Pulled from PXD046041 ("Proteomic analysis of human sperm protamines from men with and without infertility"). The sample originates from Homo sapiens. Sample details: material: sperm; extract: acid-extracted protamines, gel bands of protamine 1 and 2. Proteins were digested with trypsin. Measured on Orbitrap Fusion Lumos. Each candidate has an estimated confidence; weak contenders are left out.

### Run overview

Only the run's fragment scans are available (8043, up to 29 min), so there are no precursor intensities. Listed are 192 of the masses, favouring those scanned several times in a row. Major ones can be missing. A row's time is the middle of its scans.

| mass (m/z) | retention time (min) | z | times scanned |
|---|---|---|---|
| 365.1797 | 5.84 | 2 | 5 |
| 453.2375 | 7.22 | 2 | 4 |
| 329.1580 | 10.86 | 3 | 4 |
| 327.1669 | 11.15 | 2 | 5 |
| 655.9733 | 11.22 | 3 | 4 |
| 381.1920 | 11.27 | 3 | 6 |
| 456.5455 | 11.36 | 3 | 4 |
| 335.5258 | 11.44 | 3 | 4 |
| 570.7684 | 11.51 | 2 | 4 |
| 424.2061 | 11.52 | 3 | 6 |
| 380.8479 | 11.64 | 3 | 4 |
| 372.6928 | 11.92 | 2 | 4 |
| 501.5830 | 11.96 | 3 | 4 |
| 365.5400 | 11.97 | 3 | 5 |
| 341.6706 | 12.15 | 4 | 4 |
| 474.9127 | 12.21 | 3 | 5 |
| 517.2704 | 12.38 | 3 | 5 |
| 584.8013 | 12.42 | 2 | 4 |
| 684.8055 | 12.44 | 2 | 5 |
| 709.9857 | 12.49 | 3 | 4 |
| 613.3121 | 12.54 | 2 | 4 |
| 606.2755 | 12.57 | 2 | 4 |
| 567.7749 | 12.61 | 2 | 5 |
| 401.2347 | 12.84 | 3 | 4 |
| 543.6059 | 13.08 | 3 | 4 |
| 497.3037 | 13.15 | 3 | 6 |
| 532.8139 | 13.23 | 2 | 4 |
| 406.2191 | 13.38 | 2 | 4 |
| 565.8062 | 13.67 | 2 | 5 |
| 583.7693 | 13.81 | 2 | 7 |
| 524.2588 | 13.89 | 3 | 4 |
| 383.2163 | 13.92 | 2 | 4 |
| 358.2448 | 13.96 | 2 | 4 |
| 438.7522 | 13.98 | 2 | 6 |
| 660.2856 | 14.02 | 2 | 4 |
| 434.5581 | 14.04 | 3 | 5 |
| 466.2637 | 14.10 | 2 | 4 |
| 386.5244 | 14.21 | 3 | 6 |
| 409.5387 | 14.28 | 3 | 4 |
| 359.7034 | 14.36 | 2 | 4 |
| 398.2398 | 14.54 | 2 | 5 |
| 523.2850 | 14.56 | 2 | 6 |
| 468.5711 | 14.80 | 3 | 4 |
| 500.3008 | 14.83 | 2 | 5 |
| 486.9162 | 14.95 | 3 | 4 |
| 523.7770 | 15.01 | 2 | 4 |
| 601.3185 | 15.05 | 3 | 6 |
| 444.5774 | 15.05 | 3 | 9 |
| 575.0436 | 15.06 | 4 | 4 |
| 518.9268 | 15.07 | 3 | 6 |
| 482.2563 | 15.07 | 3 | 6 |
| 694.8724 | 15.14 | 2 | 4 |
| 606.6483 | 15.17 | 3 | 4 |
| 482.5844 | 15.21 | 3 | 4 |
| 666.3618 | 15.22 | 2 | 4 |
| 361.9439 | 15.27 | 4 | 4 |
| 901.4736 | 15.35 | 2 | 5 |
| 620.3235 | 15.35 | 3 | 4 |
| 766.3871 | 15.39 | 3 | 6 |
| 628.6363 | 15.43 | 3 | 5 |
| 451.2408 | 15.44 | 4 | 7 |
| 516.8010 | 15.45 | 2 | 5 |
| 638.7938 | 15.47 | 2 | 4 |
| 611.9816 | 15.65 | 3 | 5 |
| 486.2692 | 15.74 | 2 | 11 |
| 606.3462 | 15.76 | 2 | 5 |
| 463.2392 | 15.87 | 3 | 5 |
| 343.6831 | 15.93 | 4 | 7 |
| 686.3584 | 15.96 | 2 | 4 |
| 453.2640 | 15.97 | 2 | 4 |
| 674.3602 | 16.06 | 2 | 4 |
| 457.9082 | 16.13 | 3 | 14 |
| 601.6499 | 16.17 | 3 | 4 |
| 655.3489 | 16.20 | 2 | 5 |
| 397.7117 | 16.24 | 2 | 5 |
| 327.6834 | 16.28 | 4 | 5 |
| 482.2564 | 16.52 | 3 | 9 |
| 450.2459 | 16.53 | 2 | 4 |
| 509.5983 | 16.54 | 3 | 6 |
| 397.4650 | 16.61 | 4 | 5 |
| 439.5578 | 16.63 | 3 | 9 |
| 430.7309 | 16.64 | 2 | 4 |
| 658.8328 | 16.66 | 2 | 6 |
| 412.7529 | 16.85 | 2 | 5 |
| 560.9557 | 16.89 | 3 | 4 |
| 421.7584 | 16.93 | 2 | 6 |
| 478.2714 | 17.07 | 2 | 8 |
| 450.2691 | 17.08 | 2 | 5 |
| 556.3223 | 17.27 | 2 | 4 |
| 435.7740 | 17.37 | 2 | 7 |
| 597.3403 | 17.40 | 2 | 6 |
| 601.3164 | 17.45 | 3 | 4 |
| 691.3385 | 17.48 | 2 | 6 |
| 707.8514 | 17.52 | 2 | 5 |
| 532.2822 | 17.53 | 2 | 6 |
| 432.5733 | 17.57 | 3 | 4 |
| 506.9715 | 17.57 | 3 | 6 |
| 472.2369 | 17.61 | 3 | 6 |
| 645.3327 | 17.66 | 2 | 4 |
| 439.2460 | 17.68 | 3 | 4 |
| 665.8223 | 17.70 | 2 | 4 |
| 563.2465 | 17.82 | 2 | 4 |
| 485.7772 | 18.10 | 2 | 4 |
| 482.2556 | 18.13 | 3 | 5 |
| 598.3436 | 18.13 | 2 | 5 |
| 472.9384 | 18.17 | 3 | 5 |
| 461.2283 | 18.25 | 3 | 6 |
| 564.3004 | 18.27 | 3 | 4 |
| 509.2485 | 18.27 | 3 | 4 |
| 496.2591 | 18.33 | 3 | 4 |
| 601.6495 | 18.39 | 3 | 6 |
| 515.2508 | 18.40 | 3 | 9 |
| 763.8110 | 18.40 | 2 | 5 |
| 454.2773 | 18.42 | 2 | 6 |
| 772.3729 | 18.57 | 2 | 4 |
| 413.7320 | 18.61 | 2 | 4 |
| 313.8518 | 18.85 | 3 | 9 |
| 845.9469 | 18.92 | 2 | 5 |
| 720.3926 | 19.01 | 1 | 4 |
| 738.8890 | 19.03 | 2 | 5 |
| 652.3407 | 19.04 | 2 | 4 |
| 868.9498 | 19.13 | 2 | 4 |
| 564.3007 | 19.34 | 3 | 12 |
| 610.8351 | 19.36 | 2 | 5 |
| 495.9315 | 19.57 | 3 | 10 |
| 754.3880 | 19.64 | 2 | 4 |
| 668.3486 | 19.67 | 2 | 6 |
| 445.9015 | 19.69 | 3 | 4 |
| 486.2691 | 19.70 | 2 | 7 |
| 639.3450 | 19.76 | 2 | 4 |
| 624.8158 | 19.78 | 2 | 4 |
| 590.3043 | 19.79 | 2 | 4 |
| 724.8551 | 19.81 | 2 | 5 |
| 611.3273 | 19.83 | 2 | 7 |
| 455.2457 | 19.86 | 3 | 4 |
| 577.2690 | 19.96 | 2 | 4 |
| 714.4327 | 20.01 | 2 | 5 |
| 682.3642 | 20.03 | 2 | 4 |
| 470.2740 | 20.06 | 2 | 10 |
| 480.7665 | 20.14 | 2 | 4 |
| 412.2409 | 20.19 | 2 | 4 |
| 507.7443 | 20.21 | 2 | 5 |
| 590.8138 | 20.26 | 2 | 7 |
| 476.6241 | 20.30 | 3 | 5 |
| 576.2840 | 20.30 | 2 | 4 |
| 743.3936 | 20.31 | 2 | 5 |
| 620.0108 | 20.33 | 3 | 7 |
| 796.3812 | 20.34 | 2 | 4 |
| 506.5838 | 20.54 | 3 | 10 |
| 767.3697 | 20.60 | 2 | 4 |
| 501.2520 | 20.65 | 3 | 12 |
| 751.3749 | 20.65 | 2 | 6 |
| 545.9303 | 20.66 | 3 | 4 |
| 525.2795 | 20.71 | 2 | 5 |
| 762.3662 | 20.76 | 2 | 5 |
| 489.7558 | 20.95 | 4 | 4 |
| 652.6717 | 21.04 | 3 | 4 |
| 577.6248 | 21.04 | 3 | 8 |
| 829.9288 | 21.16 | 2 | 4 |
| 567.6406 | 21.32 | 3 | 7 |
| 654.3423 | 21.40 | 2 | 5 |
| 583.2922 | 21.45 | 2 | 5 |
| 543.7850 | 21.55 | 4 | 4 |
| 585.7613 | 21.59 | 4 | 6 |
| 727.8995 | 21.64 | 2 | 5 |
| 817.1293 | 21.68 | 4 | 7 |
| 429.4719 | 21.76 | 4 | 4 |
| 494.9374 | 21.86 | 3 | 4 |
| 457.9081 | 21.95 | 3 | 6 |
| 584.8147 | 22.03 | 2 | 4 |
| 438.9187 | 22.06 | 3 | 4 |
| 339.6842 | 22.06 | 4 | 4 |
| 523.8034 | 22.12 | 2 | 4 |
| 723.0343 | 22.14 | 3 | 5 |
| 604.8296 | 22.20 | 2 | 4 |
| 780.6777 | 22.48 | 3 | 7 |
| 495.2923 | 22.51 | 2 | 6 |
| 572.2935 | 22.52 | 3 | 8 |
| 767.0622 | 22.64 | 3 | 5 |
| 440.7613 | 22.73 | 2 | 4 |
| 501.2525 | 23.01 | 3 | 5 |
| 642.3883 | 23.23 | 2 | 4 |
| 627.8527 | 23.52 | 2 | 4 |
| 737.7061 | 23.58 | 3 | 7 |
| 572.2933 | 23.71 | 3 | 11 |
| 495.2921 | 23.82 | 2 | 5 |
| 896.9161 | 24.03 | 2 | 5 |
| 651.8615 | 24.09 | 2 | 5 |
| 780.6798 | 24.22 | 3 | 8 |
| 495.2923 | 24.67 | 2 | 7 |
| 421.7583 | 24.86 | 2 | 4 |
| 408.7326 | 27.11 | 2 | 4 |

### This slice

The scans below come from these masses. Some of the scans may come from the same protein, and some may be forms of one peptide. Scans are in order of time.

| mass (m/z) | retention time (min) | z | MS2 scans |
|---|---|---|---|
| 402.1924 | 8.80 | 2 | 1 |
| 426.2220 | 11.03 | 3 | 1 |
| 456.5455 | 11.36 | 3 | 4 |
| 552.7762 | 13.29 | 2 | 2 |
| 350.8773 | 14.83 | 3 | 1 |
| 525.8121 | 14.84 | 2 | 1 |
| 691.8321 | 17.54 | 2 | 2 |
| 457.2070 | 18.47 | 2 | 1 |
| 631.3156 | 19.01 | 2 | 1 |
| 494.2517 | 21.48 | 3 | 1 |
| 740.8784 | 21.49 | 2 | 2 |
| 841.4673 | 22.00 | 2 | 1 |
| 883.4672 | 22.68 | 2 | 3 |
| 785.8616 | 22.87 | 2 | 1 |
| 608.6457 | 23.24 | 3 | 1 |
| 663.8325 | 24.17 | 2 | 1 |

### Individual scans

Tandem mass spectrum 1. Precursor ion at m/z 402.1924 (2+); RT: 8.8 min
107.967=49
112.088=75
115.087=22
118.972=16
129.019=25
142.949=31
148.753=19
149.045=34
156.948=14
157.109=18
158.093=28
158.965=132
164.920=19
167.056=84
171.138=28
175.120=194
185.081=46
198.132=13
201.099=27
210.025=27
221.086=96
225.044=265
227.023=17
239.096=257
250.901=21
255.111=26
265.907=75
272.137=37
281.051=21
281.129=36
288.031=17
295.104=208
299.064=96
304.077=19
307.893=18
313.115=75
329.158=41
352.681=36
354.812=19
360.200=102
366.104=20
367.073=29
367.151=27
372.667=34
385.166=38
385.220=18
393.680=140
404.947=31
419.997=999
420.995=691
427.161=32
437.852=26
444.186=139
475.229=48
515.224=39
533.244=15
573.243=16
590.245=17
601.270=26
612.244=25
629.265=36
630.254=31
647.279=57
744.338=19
Peptide call: RGDDANR
P(correct): 99%
Other candidates: nothing close
Annotated peaks:
112.088	immonium R-NH3
157.109	y1-H2O+
158.093	y1-NH3+
175.120	y1+
272.137	y2-NH3+
329.158	b3+
360.200	y3+
393.680	p-NH3++
427.161	b4-NH3+
444.186	b4+
475.229	y4+
515.224	b5+
601.270	a6+
612.244	b6-NH3+
629.265	b6+
630.254	y6-NH3+
647.279	y6+

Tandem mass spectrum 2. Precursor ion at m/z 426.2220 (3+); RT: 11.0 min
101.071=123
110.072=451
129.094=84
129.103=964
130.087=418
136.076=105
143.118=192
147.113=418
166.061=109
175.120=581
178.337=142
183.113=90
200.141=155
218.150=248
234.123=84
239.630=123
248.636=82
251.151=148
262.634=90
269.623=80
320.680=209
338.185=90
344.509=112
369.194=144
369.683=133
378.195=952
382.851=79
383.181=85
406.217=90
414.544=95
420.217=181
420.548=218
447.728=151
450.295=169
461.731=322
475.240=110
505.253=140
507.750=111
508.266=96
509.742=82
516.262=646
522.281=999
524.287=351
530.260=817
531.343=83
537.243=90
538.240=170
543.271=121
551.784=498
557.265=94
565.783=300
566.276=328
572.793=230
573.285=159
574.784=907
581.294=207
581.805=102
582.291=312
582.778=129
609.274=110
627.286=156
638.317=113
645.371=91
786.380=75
Peptide call: LHRDDREHAK
P(correct): 99%
Other candidates: nothing close
Annotated peaks:
110.072	immonium H
129.103	y1-H2O+
130.087	y1-NH3+
147.113	y1+
200.141	y2-H2O+
218.150	y2+
251.151	b2+
320.680	y5++
338.185	y3-NH3+
369.194	y6-H2O++
369.683	y6-NH3++
378.195	y6++
420.217	p-H2O+++
420.548	p-NH3+++
461.731	b7++
505.253	b4-NH3+
522.281	b4+
530.260	b8++
538.240	int DREH
557.265	b9-NH3++
565.783	b9++
573.285	y9-H2O++
582.291	y9++

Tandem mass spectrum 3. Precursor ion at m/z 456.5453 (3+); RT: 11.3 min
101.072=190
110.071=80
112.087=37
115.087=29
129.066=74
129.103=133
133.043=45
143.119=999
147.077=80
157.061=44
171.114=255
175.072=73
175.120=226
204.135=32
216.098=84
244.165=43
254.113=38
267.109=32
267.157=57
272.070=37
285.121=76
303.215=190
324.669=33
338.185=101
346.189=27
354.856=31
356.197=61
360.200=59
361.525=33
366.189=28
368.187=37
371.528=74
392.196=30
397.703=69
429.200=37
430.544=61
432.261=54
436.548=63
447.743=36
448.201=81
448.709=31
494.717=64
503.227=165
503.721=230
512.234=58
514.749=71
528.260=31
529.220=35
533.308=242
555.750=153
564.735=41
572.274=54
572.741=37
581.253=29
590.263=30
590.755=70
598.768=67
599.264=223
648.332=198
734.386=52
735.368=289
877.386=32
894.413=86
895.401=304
Peptide call: no peptide assigned

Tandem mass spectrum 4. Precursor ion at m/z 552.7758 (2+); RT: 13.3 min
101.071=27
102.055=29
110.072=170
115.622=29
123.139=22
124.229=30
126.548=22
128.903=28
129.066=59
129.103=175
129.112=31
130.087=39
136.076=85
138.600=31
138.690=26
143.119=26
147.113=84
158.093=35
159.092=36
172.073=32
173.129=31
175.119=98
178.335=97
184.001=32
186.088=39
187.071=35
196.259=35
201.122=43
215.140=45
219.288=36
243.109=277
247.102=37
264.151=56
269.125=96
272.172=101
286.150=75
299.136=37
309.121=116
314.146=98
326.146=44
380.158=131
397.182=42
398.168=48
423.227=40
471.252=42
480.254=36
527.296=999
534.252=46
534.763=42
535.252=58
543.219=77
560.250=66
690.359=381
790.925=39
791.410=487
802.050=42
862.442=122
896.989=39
Peptide call: AGNATYPSAPR
P(correct): 99%
Other candidates: nothing close
Annotated peaks:
101.071	a2+
129.066	b2+
136.076	immonium Y
158.093	y1-NH3+
172.073	int GN
175.119	y1+
186.088	int NA
243.109	b3+
264.151	y5++
272.172	y2+
286.150	a4+
314.146	b4+
397.182	b5-H2O+
398.168	b5-NH3+
527.296	y5+
560.250	b6-H2O+
690.359	y6+
791.410	y7+
862.442	y8+

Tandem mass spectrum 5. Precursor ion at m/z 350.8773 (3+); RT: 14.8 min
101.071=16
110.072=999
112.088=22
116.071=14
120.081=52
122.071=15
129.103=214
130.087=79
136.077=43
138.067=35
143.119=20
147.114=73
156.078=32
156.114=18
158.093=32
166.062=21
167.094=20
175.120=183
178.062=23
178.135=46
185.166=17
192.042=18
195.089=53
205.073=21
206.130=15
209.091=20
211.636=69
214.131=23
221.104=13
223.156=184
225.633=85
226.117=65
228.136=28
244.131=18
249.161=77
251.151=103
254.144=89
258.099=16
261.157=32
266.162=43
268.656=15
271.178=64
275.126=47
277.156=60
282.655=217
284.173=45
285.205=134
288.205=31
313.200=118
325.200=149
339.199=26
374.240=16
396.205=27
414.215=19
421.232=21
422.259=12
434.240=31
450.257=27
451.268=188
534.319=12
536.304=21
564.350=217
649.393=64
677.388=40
Peptide call: RGVHGGILNK
P(correct): 99%
Other candidates: nothing close
Annotated peaks:
110.072	immonium H
112.088	immonium R-NH3
129.103	y1-H2O+
130.087	y1-NH3+
147.114	y1+
167.094	int HG-CO
195.089	int HG
214.131	b2+
225.633	b4++
228.136	int LN
244.131	y2-NH3+
254.144	b5++
261.157	y2+
282.655	b6++
285.205	a3+
313.200	b3+
339.199	b7++
374.240	y3+
450.257	b4+
649.393	a7+
677.388	b7+

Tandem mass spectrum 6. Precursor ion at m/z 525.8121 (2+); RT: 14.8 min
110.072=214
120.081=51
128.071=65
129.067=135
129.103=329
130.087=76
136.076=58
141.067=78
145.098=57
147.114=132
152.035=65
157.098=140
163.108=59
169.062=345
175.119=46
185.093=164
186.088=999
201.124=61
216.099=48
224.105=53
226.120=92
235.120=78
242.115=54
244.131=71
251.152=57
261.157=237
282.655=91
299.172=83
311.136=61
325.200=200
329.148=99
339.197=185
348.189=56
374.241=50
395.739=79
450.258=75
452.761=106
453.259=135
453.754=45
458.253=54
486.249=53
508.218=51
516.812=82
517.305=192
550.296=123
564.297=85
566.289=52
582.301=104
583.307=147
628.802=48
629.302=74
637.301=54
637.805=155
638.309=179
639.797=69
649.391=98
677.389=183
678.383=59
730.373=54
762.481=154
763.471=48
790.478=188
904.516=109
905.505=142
The same neutral mass as scan 5, at another charge and at about the same time. The peaks in common include scan 5's b4+, b6++, b7+, b7++, y1+, y2+ and y3+.
Peptide call: RGVHGGILNK
P(correct): 99%
Other candidates: nothing close
Annotated peaks:
110.072	immonium H
129.103	y1-H2O+
130.087	y1-NH3+
147.114	y1+
244.131	y2-NH3+
261.157	y2+
282.655	b6++
339.197	b7++
374.241	y3+
395.739	b8++
450.258	b4+
452.761	b9++
516.812	p-H2O++
517.305	p-NH3++
564.297	b6+
649.391	a7+
677.389	b7+
762.481	a8+
790.478	b8+
904.516	b9+

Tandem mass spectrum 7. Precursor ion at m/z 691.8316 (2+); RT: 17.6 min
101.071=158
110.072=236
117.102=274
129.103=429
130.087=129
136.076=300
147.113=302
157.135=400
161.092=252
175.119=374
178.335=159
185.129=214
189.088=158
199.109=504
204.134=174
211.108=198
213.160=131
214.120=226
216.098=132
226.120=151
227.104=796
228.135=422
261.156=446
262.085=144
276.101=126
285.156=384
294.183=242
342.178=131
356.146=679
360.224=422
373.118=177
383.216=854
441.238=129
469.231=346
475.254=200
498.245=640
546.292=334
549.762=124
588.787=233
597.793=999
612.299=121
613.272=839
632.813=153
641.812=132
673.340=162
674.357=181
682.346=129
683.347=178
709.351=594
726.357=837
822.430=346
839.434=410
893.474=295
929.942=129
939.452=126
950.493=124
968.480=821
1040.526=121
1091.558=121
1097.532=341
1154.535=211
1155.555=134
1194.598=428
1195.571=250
Peptide call: TSPEELLN[Deamidated]DHAR
P(correct): 99%
Other candidates: nothing close
Annotated peaks:
110.072	immonium H
161.092	a2+
175.119	y1+
189.088	b2+
356.146	int PEE
383.216	y3+
469.231	int PEEL
498.245	y4+
588.787	y10-H2O++
597.793	y10++
613.272	y5+
726.357	y6+
839.434	y7+
968.480	y8+
1097.532	y9+

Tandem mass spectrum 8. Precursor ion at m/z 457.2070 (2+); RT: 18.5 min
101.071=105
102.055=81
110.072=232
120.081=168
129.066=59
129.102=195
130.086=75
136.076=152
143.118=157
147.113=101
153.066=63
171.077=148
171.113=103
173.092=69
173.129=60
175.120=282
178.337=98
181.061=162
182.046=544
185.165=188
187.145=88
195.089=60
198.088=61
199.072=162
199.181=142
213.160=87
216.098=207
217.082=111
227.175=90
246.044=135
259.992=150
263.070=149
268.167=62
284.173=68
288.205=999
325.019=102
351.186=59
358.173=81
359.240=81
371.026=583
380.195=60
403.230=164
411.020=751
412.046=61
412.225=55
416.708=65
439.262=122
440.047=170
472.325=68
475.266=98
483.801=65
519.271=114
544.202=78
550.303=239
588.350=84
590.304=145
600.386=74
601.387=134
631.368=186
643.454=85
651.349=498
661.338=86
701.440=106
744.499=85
Peptide call: DM[Oxidation]TFDLR
P(correct): 99%
Other candidates: nothing close
Annotated peaks:
120.081	immonium F
175.120	y1+
199.072	b2-CH4SO+
263.070	b2+
288.205	y2+
403.230	y3+
550.303	y4+
651.349	y5+

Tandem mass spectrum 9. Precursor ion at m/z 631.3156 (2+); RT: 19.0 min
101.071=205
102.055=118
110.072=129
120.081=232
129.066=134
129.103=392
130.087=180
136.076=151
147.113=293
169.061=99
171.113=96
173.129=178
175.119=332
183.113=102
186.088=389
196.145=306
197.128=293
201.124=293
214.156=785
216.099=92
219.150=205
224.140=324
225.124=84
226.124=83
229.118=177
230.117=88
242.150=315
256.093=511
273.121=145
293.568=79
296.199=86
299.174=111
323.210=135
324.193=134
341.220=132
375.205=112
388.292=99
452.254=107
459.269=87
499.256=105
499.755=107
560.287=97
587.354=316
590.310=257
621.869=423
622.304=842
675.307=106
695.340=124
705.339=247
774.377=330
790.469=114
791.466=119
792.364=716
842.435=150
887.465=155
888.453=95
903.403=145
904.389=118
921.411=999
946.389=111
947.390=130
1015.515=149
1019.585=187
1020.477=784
Peptide call: QLVESDMNGLR
P(correct): 99%
Other candidates: nothing close
Annotated peaks:
101.071	a1+
102.055	immonium E
171.113	int GL
175.119	y1+
201.124	int VE-CO
214.156	a2+
224.140	b2-H2O+
225.124	b2-NH3+
229.118	int VE
242.150	b2+
323.210	b3-H2O+
324.193	b3-NH3+
341.220	b3+
452.254	b4-H2O+
459.269	y4+
590.310	y5+
622.304	p-H2O++
705.339	y6+
792.364	y7+
903.403	y8-H2O+
904.389	y8-NH3+
921.411	y8+
1020.477	y9+

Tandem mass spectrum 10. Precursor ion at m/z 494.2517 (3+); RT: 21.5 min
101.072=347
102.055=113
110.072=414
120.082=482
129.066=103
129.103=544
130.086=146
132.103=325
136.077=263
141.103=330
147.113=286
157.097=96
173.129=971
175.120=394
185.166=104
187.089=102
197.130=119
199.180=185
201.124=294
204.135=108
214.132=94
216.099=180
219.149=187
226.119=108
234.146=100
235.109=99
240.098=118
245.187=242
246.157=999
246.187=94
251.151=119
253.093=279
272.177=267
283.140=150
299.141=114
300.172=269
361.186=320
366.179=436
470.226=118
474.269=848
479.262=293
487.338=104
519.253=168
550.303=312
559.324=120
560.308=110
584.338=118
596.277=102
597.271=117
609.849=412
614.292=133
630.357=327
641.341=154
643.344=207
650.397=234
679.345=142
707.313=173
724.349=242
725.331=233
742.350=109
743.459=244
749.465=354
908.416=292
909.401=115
Peptide call: DHLLAEGDGVLDAR
P(correct): 99%
Other candidates: nothing close
Annotated peaks:
102.055	immonium E
110.072	immonium H
175.120	y1+
246.157	y2+
253.093	b2+
361.186	y3+
366.179	b3+
474.269	y4+
479.262	b4+
550.303	b5+
630.357	y6+
679.345	b6+
908.416	b9+

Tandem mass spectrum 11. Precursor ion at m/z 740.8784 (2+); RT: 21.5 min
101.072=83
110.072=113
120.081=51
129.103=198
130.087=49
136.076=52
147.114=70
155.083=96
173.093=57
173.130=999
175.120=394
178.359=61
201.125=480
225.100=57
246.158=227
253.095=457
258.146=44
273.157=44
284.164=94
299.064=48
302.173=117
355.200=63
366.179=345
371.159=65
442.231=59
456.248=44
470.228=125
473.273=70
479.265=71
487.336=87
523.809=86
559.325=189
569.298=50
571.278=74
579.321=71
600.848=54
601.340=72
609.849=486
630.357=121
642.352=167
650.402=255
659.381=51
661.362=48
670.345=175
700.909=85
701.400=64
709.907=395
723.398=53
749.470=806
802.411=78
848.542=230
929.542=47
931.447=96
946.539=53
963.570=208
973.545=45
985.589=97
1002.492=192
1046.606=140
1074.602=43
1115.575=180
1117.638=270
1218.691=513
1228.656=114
The same neutral mass as scan 10, in a different charge state and at about the same time. Recurring here: scan 10's b2+, b3+, b4+, y1+, y2+ and y6+.
Peptide call: DHLLAEGDGVLDAR
P(correct): 90%
Other candidates: nothing close
Annotated peaks:
110.072	immonium H
175.120	y1+
225.100	a2+
246.158	y2+
253.095	b2+
366.179	b3+
479.265	b4+
630.357	y6+
802.411	y8+
931.447	y9+
1002.492	y10+
1115.575	y11+
1228.656	y12+

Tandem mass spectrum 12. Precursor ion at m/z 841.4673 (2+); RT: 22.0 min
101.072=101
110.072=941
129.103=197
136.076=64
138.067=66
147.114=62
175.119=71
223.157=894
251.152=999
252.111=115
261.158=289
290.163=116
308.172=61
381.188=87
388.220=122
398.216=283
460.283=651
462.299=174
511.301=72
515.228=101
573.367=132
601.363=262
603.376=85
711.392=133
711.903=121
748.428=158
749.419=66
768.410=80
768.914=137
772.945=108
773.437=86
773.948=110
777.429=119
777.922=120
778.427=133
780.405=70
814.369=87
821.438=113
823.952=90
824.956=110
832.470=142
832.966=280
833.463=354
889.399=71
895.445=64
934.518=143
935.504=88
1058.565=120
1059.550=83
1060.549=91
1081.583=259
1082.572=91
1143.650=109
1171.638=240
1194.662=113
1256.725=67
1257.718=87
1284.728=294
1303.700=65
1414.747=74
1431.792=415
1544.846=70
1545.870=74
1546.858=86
Peptide call: not identified

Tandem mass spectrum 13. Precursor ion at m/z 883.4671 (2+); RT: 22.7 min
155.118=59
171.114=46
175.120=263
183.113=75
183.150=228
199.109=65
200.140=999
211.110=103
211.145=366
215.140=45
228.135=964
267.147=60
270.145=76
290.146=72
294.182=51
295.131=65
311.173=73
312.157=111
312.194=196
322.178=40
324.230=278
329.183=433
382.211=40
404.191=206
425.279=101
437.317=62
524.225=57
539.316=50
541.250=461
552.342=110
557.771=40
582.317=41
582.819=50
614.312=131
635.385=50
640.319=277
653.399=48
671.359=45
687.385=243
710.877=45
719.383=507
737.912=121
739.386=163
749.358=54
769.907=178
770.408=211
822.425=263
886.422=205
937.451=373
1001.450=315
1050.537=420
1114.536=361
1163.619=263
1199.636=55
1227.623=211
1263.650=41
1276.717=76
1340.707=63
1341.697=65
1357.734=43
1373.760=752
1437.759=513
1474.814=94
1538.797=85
Peptide call: NITPLLLDM[Oxidation]VVHNDR
P(correct): 99%
Other candidates: nothing close
Annotated peaks:
171.114	int TP-CO
175.120	y1+
183.150	int PL-CO
199.109	int TP
200.140	a2+
211.110	b2-NH3+
211.145	int PL
215.140	int IT
228.135	b2+
290.146	y2+
294.182	int ITP-H2O
311.173	b3-H2O+
312.157	b3-NH3+
312.194	int ITP
324.230	int PLL
329.183	b3+
404.191	y3+
425.279	int ITPL
437.317	int PLLL
524.225	y4-NH3+
539.316	b5+
541.250	y4+
552.342	int PLLLD
557.771	y9++
582.317	y10-CH4SO++
582.819	y10-CH4SO++ 13C
614.312	y10++
635.385	b6-NH3+
640.319	y5+
687.385	y12-CH4SO++
719.383	y12++
737.912	y13-CH4SO++
739.386	y6+
769.907	y13++
770.408	y13++ 13C
822.425	y7-CH4SO+
886.422	y7+
937.451	y8-CH4SO+
1001.450	y8+
1050.537	y9-CH4SO+
1114.536	y9+
1163.619	y10-CH4SO+
1227.623	y10+
1340.707	y11+
1373.760	y12-CH4SO+
1437.759	y12+
1474.814	y13-CH4SO+
1538.797	y13+

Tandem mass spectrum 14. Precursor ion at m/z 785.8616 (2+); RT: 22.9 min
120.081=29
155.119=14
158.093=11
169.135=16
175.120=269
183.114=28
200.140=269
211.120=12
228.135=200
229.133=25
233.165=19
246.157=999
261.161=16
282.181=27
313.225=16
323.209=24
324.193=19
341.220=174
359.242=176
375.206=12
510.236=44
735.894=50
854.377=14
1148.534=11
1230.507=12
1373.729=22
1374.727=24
Peptide call: NLLFNDNTEC[Trioxidation]LAR
P(correct): 90%
Other candidates: nothing close
Annotated peaks:
120.081	immonium F
158.093	y1-NH3+
175.120	y1+
200.140	a2+
228.135	b2+
229.133	y2-NH3+
233.165	int LF-CO
246.157	y2+
261.161	int LF
313.225	a3+
323.209	b3-H2O+
324.193	b3-NH3+
341.220	b3+
359.242	y3+
375.206	int LFN
510.236	y4+
854.377	y7+
1230.507	y10+

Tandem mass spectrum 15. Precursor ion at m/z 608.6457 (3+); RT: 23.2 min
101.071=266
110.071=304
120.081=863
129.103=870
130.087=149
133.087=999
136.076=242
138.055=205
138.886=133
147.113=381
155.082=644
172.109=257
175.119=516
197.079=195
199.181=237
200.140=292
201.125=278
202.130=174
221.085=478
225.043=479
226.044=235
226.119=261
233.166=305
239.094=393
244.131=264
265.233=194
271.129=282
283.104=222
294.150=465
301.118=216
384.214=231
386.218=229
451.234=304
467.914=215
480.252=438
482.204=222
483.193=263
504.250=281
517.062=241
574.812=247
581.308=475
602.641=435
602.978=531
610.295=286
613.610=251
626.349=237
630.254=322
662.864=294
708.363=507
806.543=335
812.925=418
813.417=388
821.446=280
Peptide call: none found

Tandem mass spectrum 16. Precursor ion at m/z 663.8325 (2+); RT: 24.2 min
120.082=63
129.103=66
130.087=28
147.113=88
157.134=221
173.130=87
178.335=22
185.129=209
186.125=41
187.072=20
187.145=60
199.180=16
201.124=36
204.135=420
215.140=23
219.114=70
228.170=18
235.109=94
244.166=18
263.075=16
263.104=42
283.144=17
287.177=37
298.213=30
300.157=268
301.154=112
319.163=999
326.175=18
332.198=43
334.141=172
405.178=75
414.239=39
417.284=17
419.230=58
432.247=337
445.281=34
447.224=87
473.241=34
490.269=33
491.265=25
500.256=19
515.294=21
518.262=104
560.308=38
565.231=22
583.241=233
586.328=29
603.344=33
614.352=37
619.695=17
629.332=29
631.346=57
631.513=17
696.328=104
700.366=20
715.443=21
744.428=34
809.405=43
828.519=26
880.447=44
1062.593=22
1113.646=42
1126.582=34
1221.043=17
Peptide call: LADFALLC[Trioxidation]LDGK
P(correct): 90%
Other candidates: nothing close
Annotated peaks:
120.082	immonium F
129.103	y1-H2O+
130.087	y1-NH3+
147.113	y1+
157.134	a2+
185.129	b2+
186.125	y2-H2O+
187.072	int AD
204.135	y2+
219.114	int FA
235.109	int DF-CO
263.104	int DF
298.213	int ALL
300.157	b3+
301.154	y3-H2O+
319.163	y3+
332.198	int FAL
334.141	int ADF
405.178	int ADFA
414.239	y4-H2O+
419.230	a4+
432.247	y4+
445.281	int FALL
447.224	b4+
490.269	a5+
500.256	b5-H2O+
518.262	b5+
565.231	y5-H2O+
583.241	y5+
631.346	b6+
696.328	y6+
744.428	b7+
809.405	y7+
880.447	y8+

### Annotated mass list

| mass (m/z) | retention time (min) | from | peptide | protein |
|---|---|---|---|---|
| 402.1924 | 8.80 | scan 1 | RGDDANR | TNP1 |
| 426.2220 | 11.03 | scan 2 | LHRDDREHAK | CFAP90 |
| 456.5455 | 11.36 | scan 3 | unknown | - |
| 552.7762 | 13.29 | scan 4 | AGNATYPSAPR | CIMAP1B |
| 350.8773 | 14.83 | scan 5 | RGVHGGILNK | PFN3 |
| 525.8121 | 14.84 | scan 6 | RGVHGGILNK | PFN3 |
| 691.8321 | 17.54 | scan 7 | TSPEELLN[Deamidated]DHAR | SPANXB1 (or a close relative) |
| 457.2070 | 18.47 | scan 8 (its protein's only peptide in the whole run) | DM[Oxidation]TFDLR | PATE3 (rests on one peptide) |
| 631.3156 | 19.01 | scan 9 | QLVESDMNGLR | - |
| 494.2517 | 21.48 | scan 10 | DHLLAEGDGVLDAR | PFN3 |
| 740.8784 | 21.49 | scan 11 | DHLLAEGDGVLDAR | PFN3 |
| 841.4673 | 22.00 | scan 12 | unknown | - |
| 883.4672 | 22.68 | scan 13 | NITPLLLDM[Oxidation]VVHNDR | H2AB1 (or a close relative) |
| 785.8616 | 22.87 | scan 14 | NLLFNDNTEC[Trioxidation]LAR | LTF |
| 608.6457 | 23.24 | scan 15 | unknown | - |
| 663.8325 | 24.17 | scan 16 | LADFALLC[Trioxidation]LDGK | LTF |

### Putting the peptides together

- Scans 5, 6, 10 and 11: 2 peptides of Profilin-3 (PFN3, P60673). These scans cover residues 76-89 and 114-123 of its 137 residues.
- Scans 14 and 16: 2 peptides of Lactotransferrin (LTF, P02788). These scans cover residues 587-598 and 659-671 of its 710 residues.